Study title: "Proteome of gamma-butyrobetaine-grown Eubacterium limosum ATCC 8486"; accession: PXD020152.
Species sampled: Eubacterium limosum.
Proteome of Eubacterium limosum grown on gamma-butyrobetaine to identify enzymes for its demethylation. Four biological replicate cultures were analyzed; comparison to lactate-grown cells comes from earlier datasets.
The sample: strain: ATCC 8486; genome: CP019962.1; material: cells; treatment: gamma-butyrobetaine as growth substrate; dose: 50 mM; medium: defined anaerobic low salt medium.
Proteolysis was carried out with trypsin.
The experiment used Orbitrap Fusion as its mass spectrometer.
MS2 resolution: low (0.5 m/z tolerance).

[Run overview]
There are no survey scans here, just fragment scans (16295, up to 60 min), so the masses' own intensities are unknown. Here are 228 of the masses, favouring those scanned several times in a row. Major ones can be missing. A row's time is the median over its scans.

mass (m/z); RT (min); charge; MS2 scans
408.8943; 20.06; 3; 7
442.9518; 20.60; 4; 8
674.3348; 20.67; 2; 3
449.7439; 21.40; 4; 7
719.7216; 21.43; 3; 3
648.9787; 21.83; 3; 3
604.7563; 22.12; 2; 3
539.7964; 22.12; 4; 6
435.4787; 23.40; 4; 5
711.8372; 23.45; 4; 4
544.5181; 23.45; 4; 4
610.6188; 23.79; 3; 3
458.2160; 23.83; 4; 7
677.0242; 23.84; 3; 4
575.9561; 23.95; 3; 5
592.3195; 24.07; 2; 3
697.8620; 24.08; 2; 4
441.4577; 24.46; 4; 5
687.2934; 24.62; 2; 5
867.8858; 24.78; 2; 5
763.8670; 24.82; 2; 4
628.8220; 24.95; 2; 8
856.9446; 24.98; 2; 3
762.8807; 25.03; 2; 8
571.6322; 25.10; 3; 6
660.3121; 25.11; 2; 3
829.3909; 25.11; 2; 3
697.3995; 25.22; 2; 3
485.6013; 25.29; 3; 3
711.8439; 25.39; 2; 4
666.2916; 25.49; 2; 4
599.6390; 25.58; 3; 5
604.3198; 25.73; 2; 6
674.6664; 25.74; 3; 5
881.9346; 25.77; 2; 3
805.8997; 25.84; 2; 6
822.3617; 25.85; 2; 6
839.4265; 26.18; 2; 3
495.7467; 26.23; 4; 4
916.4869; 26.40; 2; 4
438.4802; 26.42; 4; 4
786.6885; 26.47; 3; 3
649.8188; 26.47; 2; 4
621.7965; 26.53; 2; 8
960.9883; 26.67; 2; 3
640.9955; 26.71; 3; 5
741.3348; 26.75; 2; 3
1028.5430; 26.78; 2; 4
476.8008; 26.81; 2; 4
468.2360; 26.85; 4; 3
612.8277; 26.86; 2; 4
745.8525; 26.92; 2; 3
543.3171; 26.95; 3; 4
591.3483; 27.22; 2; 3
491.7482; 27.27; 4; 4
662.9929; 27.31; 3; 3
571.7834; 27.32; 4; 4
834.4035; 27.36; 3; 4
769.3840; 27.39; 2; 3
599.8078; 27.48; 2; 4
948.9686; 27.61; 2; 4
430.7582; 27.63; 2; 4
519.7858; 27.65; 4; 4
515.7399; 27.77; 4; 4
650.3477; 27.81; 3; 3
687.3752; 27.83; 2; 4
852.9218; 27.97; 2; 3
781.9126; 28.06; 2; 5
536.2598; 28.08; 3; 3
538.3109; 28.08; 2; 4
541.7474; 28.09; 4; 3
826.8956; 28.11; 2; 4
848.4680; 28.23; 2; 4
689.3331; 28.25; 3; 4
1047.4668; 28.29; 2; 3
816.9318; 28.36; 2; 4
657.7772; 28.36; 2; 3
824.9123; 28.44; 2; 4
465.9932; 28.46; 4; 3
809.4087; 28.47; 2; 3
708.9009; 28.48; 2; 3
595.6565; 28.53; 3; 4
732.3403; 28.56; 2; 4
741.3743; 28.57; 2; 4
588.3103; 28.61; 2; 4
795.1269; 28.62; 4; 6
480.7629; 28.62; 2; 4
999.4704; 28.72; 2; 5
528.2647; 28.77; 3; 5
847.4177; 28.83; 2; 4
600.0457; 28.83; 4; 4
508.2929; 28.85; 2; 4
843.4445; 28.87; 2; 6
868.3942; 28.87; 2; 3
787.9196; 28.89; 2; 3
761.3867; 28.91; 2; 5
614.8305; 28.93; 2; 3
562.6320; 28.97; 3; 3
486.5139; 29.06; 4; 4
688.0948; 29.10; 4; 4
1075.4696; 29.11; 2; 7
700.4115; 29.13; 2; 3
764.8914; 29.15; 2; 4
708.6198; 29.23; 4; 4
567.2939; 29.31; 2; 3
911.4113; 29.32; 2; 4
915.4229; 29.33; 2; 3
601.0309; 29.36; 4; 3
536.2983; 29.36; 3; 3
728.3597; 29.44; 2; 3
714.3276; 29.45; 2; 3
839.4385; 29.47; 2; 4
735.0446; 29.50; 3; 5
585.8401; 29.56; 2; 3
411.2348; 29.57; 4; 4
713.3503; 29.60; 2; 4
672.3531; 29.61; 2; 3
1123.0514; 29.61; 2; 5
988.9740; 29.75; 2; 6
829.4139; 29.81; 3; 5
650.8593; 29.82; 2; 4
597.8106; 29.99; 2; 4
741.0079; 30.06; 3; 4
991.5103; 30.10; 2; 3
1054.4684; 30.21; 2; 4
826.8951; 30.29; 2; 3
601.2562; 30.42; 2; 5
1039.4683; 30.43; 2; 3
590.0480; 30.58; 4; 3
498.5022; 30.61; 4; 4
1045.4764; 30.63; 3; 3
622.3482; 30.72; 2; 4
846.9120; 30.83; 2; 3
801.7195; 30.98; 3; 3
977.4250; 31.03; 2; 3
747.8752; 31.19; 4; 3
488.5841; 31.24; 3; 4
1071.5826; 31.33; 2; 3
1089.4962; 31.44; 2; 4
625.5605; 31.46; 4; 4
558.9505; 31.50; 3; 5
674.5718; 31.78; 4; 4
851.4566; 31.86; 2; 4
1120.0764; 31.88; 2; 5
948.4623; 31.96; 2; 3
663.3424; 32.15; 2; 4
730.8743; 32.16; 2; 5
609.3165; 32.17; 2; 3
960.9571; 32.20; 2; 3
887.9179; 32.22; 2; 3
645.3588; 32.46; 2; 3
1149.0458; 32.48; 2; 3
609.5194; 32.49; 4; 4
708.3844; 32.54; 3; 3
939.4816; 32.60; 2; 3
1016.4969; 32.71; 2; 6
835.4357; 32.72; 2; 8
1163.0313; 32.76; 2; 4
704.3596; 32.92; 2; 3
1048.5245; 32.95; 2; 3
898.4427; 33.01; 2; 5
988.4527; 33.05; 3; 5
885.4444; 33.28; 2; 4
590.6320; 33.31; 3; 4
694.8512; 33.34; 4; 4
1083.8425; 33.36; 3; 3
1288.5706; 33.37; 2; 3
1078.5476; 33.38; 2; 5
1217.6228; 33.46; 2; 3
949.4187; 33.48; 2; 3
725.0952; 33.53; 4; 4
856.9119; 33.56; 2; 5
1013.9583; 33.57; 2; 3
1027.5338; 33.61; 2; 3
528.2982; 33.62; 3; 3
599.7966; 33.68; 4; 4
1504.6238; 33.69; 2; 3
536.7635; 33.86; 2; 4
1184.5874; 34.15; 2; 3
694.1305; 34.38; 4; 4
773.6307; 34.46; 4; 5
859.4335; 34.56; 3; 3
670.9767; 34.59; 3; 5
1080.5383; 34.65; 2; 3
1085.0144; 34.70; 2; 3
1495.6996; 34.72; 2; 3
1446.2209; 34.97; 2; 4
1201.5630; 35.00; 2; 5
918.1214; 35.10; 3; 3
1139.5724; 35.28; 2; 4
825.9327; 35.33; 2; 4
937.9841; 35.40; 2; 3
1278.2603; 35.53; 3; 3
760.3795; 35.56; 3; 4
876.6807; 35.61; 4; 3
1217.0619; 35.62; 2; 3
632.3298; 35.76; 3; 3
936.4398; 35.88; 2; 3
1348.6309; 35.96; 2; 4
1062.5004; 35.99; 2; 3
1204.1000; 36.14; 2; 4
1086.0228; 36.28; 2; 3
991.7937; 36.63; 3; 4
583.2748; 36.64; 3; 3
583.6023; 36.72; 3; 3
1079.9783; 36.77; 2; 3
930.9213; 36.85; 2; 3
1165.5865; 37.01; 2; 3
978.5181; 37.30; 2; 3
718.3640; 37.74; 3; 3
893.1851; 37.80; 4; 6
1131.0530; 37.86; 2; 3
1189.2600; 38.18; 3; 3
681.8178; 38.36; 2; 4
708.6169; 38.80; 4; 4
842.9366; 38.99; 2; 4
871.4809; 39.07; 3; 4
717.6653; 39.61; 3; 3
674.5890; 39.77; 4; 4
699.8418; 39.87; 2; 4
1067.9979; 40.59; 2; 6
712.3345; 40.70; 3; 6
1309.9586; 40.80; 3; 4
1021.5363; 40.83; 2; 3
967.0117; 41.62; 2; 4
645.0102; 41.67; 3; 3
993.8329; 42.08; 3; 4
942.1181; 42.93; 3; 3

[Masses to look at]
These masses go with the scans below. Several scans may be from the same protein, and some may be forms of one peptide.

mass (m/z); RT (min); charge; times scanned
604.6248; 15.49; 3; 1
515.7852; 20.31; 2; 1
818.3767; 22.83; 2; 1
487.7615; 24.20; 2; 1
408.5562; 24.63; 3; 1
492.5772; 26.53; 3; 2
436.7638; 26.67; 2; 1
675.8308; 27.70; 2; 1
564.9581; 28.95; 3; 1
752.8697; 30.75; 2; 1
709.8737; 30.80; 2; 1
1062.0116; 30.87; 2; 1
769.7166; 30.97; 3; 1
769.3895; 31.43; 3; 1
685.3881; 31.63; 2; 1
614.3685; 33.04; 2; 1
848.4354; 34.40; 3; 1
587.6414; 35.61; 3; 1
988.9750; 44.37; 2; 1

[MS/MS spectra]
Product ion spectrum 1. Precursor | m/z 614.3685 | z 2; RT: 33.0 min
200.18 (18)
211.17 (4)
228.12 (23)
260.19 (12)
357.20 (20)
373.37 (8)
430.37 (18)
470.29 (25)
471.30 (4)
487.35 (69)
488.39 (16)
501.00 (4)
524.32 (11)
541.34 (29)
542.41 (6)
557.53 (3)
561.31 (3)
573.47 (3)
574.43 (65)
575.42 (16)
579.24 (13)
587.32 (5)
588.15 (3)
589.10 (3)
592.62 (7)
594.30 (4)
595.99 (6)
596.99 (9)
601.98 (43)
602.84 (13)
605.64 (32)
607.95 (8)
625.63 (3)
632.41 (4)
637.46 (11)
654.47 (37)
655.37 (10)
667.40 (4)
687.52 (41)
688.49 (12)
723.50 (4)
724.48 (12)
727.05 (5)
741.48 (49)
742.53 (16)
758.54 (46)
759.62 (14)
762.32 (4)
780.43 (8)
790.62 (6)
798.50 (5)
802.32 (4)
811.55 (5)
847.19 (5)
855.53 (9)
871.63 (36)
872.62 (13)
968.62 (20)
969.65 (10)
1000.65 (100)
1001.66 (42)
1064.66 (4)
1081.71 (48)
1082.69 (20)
Suggested sequence: NIELALSGGLIK
Estimated probability: 99%
Protein: Ribonuclease 3 (rnc, A0AAC9QVT4)
Labelled peaks: {"1000.65": "y10", "487.35": "y5", "574.43": "y6", "741.48": "b7", "1081.71": "b11", "758.54": "y8", "1001.66": "y10 iso1", "687.52": "y7", "654.47": "b6", "871.63": "y9", "605.64": "precursor-H2O++", "541.34": "b5", "470.29": "b4", "228.12": "b2", "968.62": "b10", "1082.69": "b11 iso1", "357.20": "b3", "430.37": "y4", "200.18": "a2", "575.42": "y6 iso1", "488.39": "y5 iso1", "742.53": "b7 iso1", "759.62": "y8 iso1", "872.62": "y9 iso1", "688.49": "y7 iso1", "260.19": "y2", "724.48": "b7-NH3", "637.46": "b6-NH3", "524.32": "b5-NH3", "655.37": "b6 iso1", "969.65": "b10 iso1", "855.53": "b9", "373.37": "y3", "780.43": "b8-H2O", "542.41": "b5 iso1", "798.50": "b8", "211.17": "b2-NH3", "501.00": "y10++", "723.50": "b7-H2O", "1064.66": "b11-NH3", "471.30": "b4 iso1"}

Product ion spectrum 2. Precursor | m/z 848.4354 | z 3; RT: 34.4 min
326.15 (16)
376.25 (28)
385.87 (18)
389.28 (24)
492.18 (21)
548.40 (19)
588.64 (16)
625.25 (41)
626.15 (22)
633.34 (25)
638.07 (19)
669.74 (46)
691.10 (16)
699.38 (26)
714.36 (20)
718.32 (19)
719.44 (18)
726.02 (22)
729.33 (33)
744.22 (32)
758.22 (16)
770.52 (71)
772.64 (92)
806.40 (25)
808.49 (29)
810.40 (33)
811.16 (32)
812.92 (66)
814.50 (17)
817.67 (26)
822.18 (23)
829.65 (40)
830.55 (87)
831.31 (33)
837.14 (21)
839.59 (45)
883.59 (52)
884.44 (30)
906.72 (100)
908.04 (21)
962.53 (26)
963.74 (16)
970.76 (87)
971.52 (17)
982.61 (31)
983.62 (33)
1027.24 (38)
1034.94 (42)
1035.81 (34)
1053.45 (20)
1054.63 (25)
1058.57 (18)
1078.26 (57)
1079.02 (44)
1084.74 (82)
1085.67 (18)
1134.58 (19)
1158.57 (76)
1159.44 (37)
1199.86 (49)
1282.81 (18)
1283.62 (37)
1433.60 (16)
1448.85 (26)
Suggested sequence: DIFVEKPEVFDEIVIHDELEK
Estimated probability: 99%
Protein: Polysaccharide biosynthesis protein CapD-like domain-containing protein (B2M23_14030, A0AAC9W3Z8)
Labelled peaks: {"906.72": "y15++", "772.64": "y19+++ or b13-H2O++", "970.76": "y16++", "1084.74": "y18++", "1158.57": "y19++", "770.52": "y6", "1078.26": "b18++", "883.59": "y7", "1034.94": "y17++", "829.65": "b7", "810.40": "y20+++", "744.22": "y12++", "982.61": "y8", "884.44": "y7 iso1", "376.25": "b3", "1448.85": "b12", "633.34": "y5", "389.28": "y3", "822.18": "b14-H2O++", "492.18": "y8++", "714.36": "b6-H2O", "548.40": "y9++", "1134.58": "b19++", "638.07": "b16+++", "385.87": "y6++"}

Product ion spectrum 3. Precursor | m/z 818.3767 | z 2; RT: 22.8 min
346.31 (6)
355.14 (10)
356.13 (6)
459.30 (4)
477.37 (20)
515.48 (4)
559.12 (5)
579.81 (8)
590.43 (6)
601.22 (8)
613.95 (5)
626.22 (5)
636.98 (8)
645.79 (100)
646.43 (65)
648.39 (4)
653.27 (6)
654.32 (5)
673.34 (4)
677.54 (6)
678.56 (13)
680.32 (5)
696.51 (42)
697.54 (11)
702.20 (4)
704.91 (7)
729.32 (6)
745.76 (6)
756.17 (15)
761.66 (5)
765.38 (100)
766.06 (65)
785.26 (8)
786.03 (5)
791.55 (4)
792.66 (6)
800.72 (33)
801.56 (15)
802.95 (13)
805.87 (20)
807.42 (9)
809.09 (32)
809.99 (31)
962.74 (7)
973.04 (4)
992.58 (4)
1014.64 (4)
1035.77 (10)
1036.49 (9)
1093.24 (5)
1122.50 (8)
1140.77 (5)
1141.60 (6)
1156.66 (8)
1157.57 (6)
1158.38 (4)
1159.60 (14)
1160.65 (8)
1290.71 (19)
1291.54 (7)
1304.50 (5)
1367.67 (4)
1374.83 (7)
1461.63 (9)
Suggested sequence: DETPASTEQSLGSASR
Estimated probability: 99%
Protein: DUF3089 domain-containing protein (B2M23_01595, A0AAC9QRM8)
Labelled peaks: {"645.79": "y13++", "696.51": "y14++", "809.09": "precursor-H2O++", "477.37": "y5", "1290.71": "y13", "1159.60": "b11", "1035.77": "y10", "1461.63": "b15", "1122.50": "y11", "1160.65": "b11 iso1", "601.22": "b6", "1291.54": "y13 iso1", "1141.60": "b11-H2O", "346.31": "b3", "677.54": "y7", "590.43": "y6", "702.20": "b7"}

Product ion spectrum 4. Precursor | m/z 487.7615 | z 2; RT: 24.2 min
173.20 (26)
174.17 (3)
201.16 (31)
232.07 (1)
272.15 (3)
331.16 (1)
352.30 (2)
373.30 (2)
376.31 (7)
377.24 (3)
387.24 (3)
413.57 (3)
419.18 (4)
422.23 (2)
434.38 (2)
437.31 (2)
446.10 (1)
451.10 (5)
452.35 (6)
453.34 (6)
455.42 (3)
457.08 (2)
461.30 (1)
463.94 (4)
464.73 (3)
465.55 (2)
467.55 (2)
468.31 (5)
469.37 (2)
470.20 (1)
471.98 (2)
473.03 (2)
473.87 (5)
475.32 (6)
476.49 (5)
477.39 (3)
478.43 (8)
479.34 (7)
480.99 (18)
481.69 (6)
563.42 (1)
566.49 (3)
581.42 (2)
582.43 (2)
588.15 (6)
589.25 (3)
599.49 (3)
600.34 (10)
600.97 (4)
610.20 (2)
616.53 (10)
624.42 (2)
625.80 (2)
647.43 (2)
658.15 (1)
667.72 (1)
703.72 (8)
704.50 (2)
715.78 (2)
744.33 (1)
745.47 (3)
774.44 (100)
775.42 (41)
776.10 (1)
Suggested sequence: TVADVLNDK
Estimated probability: 99%
Protein: Ferredoxin (B2M23_11935, A0AAC9QUW4)
Labelled peaks: {"774.44": "y7", "775.42": "y7 iso1", "201.16": "b2", "173.20": "a2", "478.43": "precursor-H2O++", "376.31": "y3", "468.31": "b5-H2O", "272.15": "b3", "599.49": "b6", "387.24": "b4", "581.42": "b6-H2O", "469.37": "b5-H2O iso1"}

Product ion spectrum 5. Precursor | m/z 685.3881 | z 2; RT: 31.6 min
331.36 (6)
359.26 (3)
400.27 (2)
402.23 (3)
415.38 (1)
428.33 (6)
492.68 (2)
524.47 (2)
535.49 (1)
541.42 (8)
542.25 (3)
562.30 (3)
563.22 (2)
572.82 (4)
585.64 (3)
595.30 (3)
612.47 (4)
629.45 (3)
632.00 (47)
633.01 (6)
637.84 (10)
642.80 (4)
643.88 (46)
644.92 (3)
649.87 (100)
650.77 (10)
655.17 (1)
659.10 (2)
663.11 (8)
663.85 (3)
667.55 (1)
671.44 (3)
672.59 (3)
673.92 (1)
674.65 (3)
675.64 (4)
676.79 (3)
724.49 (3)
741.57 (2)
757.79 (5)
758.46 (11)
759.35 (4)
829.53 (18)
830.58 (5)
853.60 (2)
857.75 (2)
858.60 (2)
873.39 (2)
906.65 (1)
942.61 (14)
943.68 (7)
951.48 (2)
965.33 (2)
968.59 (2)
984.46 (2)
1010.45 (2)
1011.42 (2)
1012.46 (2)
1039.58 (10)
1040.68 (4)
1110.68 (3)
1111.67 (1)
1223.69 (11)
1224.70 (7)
Suggested sequence: AENIIAENIAAIK
Estimated probability: 99%
Protein: Pyridoxal phosphate homeostasis protein (B2M23_09955, A0AAC9QUB6)
Labelled peaks: {"649.87": "y12++", "829.53": "y8", "942.61": "y9", "758.46": "y7", "1223.69": "b12", "1039.58": "b10", "541.42": "b5", "943.68": "y9 iso1", "1224.70": "b12 iso1", "428.33": "b4", "331.36": "y3", "830.58": "y8 iso1", "759.35": "y7 iso1", "1040.68": "b10 iso1", "402.23": "y4", "629.45": "y6", "595.30": "b6-NH3", "724.49": "b7-NH3", "1110.68": "b11", "542.25": "b5 iso1", "968.59": "b9", "400.27": "a4", "524.47": "b5-NH3", "1111.67": "b11 iso1"}

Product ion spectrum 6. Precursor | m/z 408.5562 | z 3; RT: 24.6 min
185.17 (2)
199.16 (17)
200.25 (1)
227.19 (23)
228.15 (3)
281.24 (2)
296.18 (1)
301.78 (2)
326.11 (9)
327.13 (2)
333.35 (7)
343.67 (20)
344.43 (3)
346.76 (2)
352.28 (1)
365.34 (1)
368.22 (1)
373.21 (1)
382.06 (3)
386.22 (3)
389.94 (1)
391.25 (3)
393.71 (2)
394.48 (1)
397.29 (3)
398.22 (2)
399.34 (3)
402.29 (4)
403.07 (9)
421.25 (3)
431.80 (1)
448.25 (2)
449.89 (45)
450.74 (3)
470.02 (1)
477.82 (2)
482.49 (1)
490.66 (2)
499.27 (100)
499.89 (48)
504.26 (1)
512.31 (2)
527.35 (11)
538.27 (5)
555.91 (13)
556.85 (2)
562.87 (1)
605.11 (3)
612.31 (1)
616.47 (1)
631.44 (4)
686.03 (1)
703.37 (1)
Suggested sequence: IIVPDYHPNR
Estimated probability: 98%
Protein: Polysaccharide biosynthesis protein CapD-like domain-containing protein (B2M23_14030, A0AAC9W3Z8)
Labelled peaks: {"499.27": "y8++", "449.89": "y7++", "227.19": "b2", "343.67": "y5++", "199.16": "a2", "555.91": "y9++", "326.11": "b3", "538.27": "b5", "386.22": "y3"}

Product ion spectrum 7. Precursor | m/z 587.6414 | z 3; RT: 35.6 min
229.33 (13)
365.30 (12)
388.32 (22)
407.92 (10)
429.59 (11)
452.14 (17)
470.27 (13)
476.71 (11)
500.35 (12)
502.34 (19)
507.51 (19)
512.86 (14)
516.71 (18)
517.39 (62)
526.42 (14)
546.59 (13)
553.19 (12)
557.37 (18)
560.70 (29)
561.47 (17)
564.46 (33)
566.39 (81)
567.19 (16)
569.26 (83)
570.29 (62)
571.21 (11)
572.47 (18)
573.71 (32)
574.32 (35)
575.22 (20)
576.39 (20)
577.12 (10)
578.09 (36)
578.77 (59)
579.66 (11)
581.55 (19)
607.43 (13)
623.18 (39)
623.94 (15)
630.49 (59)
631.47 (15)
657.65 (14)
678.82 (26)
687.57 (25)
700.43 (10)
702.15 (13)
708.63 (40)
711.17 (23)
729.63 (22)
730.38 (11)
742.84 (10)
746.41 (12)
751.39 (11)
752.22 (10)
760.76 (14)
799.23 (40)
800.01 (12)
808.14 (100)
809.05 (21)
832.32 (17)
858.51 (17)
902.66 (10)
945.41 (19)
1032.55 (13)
Suggested sequence: QIVDSGTMAEVIEQLK
Estimated probability: 99%
Protein: Polysaccharide biosynthesis protein CapD-like domain-containing protein (B2M23_14030, A0AAC9W3Z8)
Labelled peaks: {"808.14": "b15++", "566.39": "b11++", "517.39": "y4", "630.49": "y5", "799.23": "b15-H2O++", "623.18": "b12++", "687.57": "b13++", "711.17": "y13++", "388.32": "y3", "729.63": "y6", "581.55": "y10++", "832.32": "b8", "858.51": "y7", "631.47": "y5 iso1", "760.76": "y14++", "526.42": "b5-NH3", "1032.55": "b10", "500.35": "y4-NH3", "751.39": "b14++ or y14-H2O++", "407.92": "b8-H2O++"}

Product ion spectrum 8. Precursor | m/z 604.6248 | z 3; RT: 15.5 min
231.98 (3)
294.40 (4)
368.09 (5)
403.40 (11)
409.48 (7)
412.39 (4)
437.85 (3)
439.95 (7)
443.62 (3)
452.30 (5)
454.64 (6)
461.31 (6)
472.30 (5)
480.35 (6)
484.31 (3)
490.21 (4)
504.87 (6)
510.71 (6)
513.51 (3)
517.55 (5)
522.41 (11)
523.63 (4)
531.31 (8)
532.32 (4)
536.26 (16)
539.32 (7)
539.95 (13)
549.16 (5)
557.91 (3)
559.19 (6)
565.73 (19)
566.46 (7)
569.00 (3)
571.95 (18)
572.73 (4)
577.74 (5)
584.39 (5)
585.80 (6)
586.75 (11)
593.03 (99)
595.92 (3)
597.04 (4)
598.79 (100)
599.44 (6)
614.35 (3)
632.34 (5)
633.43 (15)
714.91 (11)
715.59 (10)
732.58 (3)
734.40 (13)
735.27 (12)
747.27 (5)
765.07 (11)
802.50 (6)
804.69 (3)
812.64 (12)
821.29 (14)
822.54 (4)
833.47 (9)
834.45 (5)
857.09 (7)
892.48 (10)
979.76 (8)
Suggested sequence: VALTHSSHSGTTTNNER
Estimated probability: 99%
Protein: Ribonuclease 3 (rnc, A0AAC9QVT4)
Labelled peaks: {"598.79": "precursor-H2O+++", "571.95": "y16+++", "633.43": "y5", "821.29": "y15++", "734.40": "y6", "539.95": "b11++", "812.64": "y15-H2O++", "522.41": "b5", "765.07": "y14++", "892.48": "y8", "833.47": "b8", "857.09": "y16++", "834.45": "b8 iso1"}

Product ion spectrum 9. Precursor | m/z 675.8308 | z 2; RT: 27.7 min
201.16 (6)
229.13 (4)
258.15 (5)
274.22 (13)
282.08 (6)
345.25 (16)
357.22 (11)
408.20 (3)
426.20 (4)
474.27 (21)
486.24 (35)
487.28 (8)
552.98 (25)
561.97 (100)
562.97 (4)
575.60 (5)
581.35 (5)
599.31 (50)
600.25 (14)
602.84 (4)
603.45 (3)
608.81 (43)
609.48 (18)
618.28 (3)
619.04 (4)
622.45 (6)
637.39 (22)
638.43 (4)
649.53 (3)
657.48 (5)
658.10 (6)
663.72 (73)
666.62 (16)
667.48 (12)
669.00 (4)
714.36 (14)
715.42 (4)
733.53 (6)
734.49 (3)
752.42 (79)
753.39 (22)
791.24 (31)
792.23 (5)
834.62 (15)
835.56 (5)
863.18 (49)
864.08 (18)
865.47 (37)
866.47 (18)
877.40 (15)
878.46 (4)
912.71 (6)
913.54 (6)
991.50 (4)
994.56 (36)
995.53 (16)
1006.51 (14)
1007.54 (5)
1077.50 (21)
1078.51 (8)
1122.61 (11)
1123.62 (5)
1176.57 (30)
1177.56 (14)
Suggested sequence: DIQEIDYEAVR
Estimated probability: 99%
Protein: Ferredoxin (B2M23_11935, A0AAC9QUW4)
Labelled peaks: {"561.97": "y9++", "752.42": "y6", "599.31": "b5", "865.47": "y7", "994.56": "y8", "486.24": "b4", "1176.57": "b10", "552.98": "y9-H2O++", "637.39": "y5", "753.39": "y6 iso1", "1077.50": "b9", "474.27": "y4", "866.47": "y7 iso1", "609.48": "y10-H2O++", "345.25": "y3", "995.53": "y8 iso1", "666.62": "precursor-H2O++", "877.40": "b7", "714.36": "b6", "600.25": "b5 iso1", "1006.51": "b8", "1177.56": "b10 iso1", "274.22": "y2", "1122.61": "y9", "357.22": "b3", "487.28": "b4 iso1", "1078.51": "b9 iso1", "201.16": "a2", "1123.62": "y9 iso1", "1007.54": "b8 iso1", "581.35": "b5-H2O", "878.46": "b7 iso1", "715.42": "b6 iso1", "638.43": "y5 iso1", "229.13": "b2", "618.28": "y10++"}

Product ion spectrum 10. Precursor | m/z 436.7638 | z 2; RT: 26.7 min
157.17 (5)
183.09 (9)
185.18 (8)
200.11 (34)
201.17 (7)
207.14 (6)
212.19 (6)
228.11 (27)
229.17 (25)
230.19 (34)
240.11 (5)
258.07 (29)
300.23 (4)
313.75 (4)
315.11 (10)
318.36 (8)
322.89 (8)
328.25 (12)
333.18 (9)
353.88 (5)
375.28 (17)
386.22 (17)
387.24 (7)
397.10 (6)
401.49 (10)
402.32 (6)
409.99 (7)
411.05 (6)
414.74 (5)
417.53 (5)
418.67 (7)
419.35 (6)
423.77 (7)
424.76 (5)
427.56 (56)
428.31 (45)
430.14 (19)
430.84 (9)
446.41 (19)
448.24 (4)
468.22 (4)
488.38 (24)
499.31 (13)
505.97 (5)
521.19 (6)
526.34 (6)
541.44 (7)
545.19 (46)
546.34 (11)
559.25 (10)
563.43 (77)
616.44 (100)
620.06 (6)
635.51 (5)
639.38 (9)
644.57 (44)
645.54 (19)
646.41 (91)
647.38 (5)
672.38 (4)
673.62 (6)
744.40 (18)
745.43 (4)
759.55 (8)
Suggested sequence: IDVGTIVR
Estimated probability: 99%
Protein: Phage holin (B2M23_05435, A0AAC9QSV3)
Labelled peaks: {"427.56": "precursor-H2O++", "644.57": "y6", "229.17": "b2", "488.38": "y4", "645.54": "y6 iso1", "328.25": "b3", "759.55": "y7", "157.17": "y1-H2O", "300.23": "a3", "468.22": "b5-H2O"}

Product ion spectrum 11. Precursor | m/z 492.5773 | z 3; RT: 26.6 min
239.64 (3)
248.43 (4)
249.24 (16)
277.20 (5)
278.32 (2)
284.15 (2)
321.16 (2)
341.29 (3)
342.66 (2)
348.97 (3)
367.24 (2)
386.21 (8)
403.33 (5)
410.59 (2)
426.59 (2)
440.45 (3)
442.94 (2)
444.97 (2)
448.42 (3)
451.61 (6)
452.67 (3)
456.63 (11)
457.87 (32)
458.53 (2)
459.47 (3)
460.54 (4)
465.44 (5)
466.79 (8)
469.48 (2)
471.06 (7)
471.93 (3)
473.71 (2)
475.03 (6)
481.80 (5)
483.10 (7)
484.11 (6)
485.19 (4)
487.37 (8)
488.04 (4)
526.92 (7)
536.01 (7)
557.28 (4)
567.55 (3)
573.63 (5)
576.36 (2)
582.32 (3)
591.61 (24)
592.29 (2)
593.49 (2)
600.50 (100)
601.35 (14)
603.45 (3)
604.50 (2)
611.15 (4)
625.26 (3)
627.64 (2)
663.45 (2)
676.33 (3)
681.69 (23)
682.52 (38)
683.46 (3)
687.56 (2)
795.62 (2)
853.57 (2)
Suggested sequence: IYEEFLGEPGGHK
Estimated probability: 99%
Protein: Ferredoxin (B2M23_11935, A0AAC9QUW4)
Labelled peaks: {"600.50": "y11++", "591.61": "y11-H2O++", "681.69": "y7 or y12++", "249.24": "a2", "536.01": "y10++", "277.20": "b2", "795.62": "b6"}

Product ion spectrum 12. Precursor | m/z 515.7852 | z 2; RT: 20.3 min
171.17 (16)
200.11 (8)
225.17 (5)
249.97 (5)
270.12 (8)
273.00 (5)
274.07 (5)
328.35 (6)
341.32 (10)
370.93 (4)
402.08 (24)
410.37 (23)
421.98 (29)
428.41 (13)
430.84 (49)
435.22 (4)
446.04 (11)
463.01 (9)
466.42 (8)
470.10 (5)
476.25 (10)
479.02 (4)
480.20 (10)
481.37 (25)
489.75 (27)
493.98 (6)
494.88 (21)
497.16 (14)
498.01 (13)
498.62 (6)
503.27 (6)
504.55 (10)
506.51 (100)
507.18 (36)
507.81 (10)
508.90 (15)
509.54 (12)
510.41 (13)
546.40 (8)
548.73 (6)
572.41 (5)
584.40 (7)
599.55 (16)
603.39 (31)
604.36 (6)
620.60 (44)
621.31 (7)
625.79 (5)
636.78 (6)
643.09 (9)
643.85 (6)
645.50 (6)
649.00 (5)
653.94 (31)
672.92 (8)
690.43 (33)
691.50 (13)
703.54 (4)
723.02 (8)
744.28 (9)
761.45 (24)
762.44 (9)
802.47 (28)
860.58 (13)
Suggested sequence: VAVASGGSNIR
Estimated probability: 99%
Protein: Ferredoxin (B2M23_11935, A0AAC9QUW4)
Labelled peaks: {"506.51": "precursor-H2O++", "430.84": "y9++", "690.43": "y7", "603.39": "y6", "761.45": "y8", "410.37": "b5-H2O", "171.17": "b2", "860.58": "y9", "691.50": "y7 iso1", "428.41": "b5", "341.32": "b4", "762.44": "y8 iso1", "546.40": "y5", "466.42": "y10++", "604.36": "y6 iso1"}

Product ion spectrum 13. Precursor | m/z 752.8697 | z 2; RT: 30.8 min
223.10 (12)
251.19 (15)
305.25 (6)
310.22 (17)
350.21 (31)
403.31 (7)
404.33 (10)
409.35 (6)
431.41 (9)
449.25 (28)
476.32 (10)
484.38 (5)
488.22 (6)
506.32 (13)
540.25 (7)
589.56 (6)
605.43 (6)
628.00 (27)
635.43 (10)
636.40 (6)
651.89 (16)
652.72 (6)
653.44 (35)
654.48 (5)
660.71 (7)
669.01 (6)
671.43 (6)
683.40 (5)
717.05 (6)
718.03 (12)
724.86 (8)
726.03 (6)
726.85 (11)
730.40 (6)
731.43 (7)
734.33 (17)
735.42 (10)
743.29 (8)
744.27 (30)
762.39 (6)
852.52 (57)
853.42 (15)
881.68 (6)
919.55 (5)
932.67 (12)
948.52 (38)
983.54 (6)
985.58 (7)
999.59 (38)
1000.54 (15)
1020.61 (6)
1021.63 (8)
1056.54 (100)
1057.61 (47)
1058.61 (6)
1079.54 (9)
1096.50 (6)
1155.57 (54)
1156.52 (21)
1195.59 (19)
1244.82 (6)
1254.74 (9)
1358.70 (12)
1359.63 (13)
Suggested sequence: SYVVGFVDDNVYK
Estimated probability: 99%
Protein: Polysaccharide biosynthesis protein CapD-like domain-containing protein (B2M23_14030, A0AAC9W3Z8)
Labelled peaks: {"1056.54": "y9", "852.52": "y7", "1155.57": "y10", "1057.61": "y9 iso1", "999.59": "y8", "653.44": "b6", "350.21": "b3", "449.25": "b4", "628.00": "y11++", "1156.52": "y10 iso1", "1195.59": "b11", "310.22": "y2", "251.19": "b2", "853.42": "y7 iso1", "1000.54": "y8 iso1", "506.32": "b5", "223.10": "a2", "1358.70": "b12", "635.43": "b6-H2O", "1079.54": "b10-NH3", "1254.74": "y11", "431.41": "b4-H2O", "488.22": "b5-H2O", "1096.50": "b10", "409.35": "y3", "654.48": "b6 iso1"}

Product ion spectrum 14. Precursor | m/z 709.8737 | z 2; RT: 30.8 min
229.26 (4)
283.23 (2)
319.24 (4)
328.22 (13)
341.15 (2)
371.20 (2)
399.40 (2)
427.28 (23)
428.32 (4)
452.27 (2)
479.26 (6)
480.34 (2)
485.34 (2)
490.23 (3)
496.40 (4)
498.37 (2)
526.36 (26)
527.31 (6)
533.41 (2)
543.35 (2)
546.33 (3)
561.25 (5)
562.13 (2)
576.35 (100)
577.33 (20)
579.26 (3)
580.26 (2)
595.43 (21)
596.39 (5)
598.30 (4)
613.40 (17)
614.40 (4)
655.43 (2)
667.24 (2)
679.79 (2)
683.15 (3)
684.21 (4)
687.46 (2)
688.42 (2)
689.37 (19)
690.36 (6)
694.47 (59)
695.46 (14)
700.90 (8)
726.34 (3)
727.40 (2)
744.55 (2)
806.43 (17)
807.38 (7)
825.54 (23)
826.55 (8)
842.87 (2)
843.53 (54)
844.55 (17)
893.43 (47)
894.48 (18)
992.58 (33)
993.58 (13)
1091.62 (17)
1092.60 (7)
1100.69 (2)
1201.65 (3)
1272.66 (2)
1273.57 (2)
Suggested sequence: DLVVVSVMPC(cam)TAK
Estimated probability: 99%
Protein: Ferredoxin (B2M23_11935, A0AAC9QUW4)
Labelled peaks: {"576.35": "y5", "694.47": "b7-H2O", "843.53": "b8", "893.43": "y8", "992.58": "y9", "526.36": "b5", "427.28": "b4", "825.54": "b8-H2O", "595.43": "b6-H2O", "577.33": "y5 iso1", "689.37": "y6-H2O", "894.48": "y8 iso1", "806.43": "y7", "1091.62": "y10", "613.40": "b6", "844.55": "b8 iso1", "695.46": "b7-H2O iso1", "993.58": "y9 iso1", "328.22": "b3", "700.90": "precursor-H2O++", "826.55": "b8-H2O iso1", "1092.60": "y10 iso1", "807.38": "y7 iso1", "479.26": "y4", "527.31": "b5 iso1", "596.39": "b6-H2O iso1", "614.40": "b6 iso1", "229.26": "b2", "428.32": "b4 iso1", "319.24": "y3", "1201.65": "b11", "546.33": "y10++", "498.37": "a5", "1100.69": "b10", "480.34": "y4 iso1", "1272.66": "b12"}

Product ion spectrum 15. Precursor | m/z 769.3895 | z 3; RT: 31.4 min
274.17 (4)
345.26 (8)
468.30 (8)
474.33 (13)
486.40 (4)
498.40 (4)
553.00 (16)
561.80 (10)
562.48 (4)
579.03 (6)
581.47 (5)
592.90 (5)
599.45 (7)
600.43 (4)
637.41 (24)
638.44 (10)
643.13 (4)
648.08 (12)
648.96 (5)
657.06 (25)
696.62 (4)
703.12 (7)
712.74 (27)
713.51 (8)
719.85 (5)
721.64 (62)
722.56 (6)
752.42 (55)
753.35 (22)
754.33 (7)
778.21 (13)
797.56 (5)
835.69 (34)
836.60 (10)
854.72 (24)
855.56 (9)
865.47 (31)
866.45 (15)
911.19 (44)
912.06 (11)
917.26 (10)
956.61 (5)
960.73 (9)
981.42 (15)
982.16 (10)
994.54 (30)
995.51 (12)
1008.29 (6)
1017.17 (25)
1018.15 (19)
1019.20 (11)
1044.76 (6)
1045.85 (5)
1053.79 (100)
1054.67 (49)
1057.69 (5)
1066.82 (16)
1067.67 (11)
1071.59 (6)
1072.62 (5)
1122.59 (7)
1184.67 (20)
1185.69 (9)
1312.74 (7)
Compared with scan 9, this peptide measures about 955.50 Da heavier. Shared peaks include that scan's y3, y4, y5, y6, y7, y8, y9 and y9++. Moved by the same mass: scan 9's b2 to 1184.67 (b11 here), b3 to 1312.74 (b12 here).
Suggested sequence: TVADVLNDKDIQEIDYEAVR
Estimated probability: 99%
Protein: Ferredoxin (B2M23_11935, A0AAC9QUW4)
Labelled peaks: {"1053.79": "y18++", "721.64": "b13++", "752.42": "y6", "911.19": "y15++", "835.69": "b15++", "865.47": "y7", "994.54": "y8", "1017.17": "b18++", "657.06": "b12++", "637.41": "y5", "854.72": "y14++", "753.35": "y6 iso1", "1184.67": "b11", "1066.82": "b19++", "866.45": "y7 iso1", "981.42": "b17++", "474.33": "y4", "778.21": "b14++", "648.08": "b12-H2O++", "995.51": "y8 iso1", "638.44": "y5 iso1", "917.26": "b16++", "561.80": "y9++", "960.73": "y16++", "1185.69": "b11 iso1", "345.26": "y3", "468.30": "b5-H2O", "1122.59": "y9", "599.45": "b6", "1312.74": "b12", "1044.76": "y18-H2O++", "1071.59": "b10", "797.56": "y13++", "592.90": "b11++", "581.47": "b6-H2O", "956.61": "b9", "1057.69": "b19-H2O++", "274.17": "y2", "486.40": "b5"}

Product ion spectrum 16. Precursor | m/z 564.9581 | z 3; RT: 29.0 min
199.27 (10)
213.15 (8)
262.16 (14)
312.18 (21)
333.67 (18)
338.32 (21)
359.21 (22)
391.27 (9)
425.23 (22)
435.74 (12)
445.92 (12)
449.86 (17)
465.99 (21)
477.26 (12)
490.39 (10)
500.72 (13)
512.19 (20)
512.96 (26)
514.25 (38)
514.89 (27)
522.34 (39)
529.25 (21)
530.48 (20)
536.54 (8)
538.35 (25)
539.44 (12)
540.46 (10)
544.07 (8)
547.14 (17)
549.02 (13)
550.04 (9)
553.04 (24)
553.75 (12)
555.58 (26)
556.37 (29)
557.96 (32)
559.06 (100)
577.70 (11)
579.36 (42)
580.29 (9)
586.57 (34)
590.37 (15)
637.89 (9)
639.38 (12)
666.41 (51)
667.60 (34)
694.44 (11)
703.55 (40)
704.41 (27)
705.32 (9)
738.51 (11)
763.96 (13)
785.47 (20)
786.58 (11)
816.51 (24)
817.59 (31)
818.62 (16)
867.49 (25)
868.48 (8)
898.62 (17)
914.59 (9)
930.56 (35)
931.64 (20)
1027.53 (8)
Suggested sequence: YIHELEIESGYAIR
Estimated probability: 99%
Protein: Polysaccharide biosynthesis protein CapD-like domain-containing protein (B2M23_14030, A0AAC9W3Z8)
Labelled peaks: {"559.06": "precursor-H2O+++", "666.41": "y6", "579.36": "y5", "703.55": "b12++", "522.34": "y4", "514.25": "b8++", "586.57": "b10++", "557.96": "b9++", "359.21": "y3", "785.47": "b6", "898.62": "b7", "449.86": "b7++", "549.02": "b9-H2O++", "786.58": "b6 iso1", "580.29": "y5 iso1", "1027.53": "b8"}

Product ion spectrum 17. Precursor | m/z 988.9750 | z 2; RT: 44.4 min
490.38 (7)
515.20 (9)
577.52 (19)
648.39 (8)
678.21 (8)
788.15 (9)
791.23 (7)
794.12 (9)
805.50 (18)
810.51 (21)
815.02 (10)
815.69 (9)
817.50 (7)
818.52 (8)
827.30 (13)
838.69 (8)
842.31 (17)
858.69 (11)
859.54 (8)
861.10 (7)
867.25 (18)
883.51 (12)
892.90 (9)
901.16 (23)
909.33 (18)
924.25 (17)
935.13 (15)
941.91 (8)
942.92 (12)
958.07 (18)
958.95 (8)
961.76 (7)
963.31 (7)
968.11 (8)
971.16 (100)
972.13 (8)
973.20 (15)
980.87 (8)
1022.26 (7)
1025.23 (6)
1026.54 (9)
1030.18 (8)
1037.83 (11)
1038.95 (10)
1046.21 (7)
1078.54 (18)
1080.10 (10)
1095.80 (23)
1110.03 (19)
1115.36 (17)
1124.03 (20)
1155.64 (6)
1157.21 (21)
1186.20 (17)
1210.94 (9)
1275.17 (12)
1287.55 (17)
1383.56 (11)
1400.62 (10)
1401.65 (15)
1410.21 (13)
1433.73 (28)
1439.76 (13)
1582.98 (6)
Suggested sequence: DELSVDGNQDVDISITTR
Estimated probability: 90%
Protein: Ferredoxin (B2M23_11935, A0AAC9QUW4)
Labelled peaks: {"1433.73": "y13", "810.51": "y15++", "805.50": "y7", "867.25": "y16++", "1287.55": "b12", "1383.56": "b13-NH3", "1400.62": "b13", "490.38": "y4", "1155.64": "b11-NH3"}

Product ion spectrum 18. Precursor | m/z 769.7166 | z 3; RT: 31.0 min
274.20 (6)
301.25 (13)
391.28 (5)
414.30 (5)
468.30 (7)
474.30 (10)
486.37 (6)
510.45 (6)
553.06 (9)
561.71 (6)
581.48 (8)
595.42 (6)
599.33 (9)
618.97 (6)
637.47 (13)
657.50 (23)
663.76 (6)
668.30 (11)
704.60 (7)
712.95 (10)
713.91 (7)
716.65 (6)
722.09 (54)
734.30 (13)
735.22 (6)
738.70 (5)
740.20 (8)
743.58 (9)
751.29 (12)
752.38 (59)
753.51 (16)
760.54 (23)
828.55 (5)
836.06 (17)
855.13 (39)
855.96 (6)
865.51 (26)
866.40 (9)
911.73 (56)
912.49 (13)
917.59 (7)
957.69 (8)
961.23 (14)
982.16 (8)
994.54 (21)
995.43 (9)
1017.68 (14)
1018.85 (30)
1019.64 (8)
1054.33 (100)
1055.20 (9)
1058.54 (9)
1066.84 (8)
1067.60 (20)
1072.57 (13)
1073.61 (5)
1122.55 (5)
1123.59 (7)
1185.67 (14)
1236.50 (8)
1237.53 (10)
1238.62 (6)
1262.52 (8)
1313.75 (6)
Relative to scan 15, this peptide measures about 0.98 Da heavier. Recurring here: scan 15's y4, y5, y6, y7, y8, y9, y14++ and y16++.
Suggested sequence: TVADVLN(deam)DKDIQEIDYEAVR
Estimated probability: 85%
Protein: Ferredoxin (B2M23_11935, A0AAC9QUW4)
Labelled peaks: {"1054.33": "y18++", "752.38": "y6", "911.73": "y15++", "722.09": "b13++", "855.13": "y14++", "1018.85": "y17++", "865.51": "y7", "657.50": "b12++", "994.54": "y8", "836.06": "b15++", "753.51": "y6 iso1", "961.23": "y16++", "1017.68": "b18++", "1185.67": "b11", "637.47": "y5", "1072.57": "b10", "734.30": "y6-H2O", "712.95": "b13-H2O++", "474.30": "y4", "995.43": "y8 iso1", "866.40": "y7 iso1", "599.33": "b6", "581.48": "b6-H2O", "982.16": "b17++", "957.69": "b9", "740.20": "y12++", "917.59": "b16++", "468.30": "b5-H2O", "274.20": "y2", "1313.75": "b12", "486.37": "b5", "735.22": "y6-H2O iso1", "1073.61": "b10 iso1", "1122.55": "y9"}

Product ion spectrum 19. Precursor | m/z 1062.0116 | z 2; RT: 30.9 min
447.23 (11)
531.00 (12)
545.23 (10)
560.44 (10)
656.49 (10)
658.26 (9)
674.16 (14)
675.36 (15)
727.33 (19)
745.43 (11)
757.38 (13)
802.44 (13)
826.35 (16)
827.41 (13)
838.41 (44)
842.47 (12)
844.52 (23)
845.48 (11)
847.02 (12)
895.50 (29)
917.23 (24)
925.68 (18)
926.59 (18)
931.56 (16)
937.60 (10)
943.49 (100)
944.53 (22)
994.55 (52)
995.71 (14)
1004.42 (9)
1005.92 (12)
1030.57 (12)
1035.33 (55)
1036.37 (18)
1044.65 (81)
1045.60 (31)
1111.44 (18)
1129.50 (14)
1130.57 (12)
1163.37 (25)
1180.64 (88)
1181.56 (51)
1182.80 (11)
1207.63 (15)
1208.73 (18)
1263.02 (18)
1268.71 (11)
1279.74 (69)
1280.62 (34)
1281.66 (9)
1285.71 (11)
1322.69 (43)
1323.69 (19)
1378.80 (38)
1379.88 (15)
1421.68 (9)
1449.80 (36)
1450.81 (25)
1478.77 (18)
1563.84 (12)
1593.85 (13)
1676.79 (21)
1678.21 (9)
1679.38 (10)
Suggested sequence: SVEETQAVVDAGVYDLGENK
Estimated probability: 99%
Protein: Pyridoxal phosphate homeostasis protein (B2M23_09955, A0AAC9QUB6)
Labelled peaks: {"943.49": "b9", "1180.64": "y11", "1279.74": "y12", "994.55": "y9", "1181.56": "y11 iso1", "838.41": "y7", "1378.80": "y13", "1449.80": "y14", "1280.62": "y12 iso1", "1450.81": "y14 iso1", "844.52": "b8", "944.53": "b9 iso1", "1676.79": "b16", "727.33": "b7-H2O", "675.36": "y6", "1379.88": "y13 iso1", "995.71": "y9 iso1", "1129.50": "b11", "1030.57": "a10", "1563.84": "b15", "1130.57": "b11 iso1", "845.48": "b8 iso1", "447.23": "y4", "1285.71": "b13", "1268.71": "b13-NH3", "745.43": "b7", "937.60": "y8", "560.44": "y5"}

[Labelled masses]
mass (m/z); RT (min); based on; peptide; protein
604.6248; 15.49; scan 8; VALTHSSHSGTTTNNER; rnc
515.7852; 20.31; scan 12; VAVASGGSNIR; Ferredoxin (A0AAC9QUW4)
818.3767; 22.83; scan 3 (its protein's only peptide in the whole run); DETPASTEQSLGSASR; DUF3089 domain-containing protein (A0AAC9QRM8) (rests on one peptide)
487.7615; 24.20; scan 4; TVADVLNDK; Ferredoxin (A0AAC9QUW4)
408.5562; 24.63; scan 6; IIVPDYHPNR; Polysaccharide biosynthesis protein CapD-like domain-containing protein (A0AAC9W3Z8)
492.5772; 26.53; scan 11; IYEEFLGEPGGHK; Ferredoxin (A0AAC9QUW4)
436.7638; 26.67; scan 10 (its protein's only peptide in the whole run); IDVGTIVR; Phage holin (A0AAC9QSV3) (rests on one peptide)
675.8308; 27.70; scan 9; DIQEIDYEAVR; Ferredoxin (A0AAC9QUW4)
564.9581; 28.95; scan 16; YIHELEIESGYAIR; Polysaccharide biosynthesis protein CapD-like domain-containing protein (A0AAC9W3Z8)
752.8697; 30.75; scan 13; SYVVGFVDDNVYK; Polysaccharide biosynthesis protein CapD-like domain-containing protein (A0AAC9W3Z8)
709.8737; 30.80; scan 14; DLVVVSVMPC(cam)TAK; Ferredoxin (A0AAC9QUW4)
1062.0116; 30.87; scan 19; SVEETQAVVDAGVYDLGENK; Pyridoxal phosphate homeostasis protein (A0AAC9QUB6)
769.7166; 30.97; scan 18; TVADVLN(deam)DKDIQEIDYEAVR; Ferredoxin (A0AAC9QUW4)
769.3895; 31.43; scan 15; TVADVLNDKDIQEIDYEAVR; Ferredoxin (A0AAC9QUW4)
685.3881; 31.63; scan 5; AENIIAENIAAIK; Pyridoxal phosphate homeostasis protein (A0AAC9QUB6)
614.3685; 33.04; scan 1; NIELALSGGLIK; rnc
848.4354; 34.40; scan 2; DIFVEKPEVFDEIVIHDELEK; Polysaccharide biosynthesis protein CapD-like domain-containing protein (A0AAC9W3Z8)
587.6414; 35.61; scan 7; QIVDSGTMAEVIEQLK; Polysaccharide biosynthesis protein CapD-like domain-containing protein (A0AAC9W3Z8)
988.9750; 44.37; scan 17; DELSVDGNQDVDISITTR; Ferredoxin (A0AAC9QUW4)

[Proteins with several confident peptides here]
- Scans 1 and 8: 2 peptides of Ribonuclease 3 (rnc, A0AAC9QVT4). These scans cover residues 20-36 and 139-150 of its 222 residues.
- Scans 2, 6, 7, 13 and 16: 5 peptides of Polysaccharide biosynthesis protein CapD-like domain-containing protein (B2M23_14030, A0AAC9W3Z8). These scans cover residues 170-182, 331-344, 572-592 and 595-620 of its 624 residues.
- Scans 4, 9, 11, 12, 14, 15, 17 and 18: 7 peptides of Ferredoxin (B2M23_11935, A0AAC9QUW4). These scans cover residues 349-361, 368-385, 433-452, 472-482 and 556-568 of its 583 residues.
- Scans 5 and 19: 2 peptides of Pyridoxal phosphate homeostasis protein (B2M23_09955, A0AAC9QUB6). These scans cover residues 2-14 and 31-50 of its 220 residues.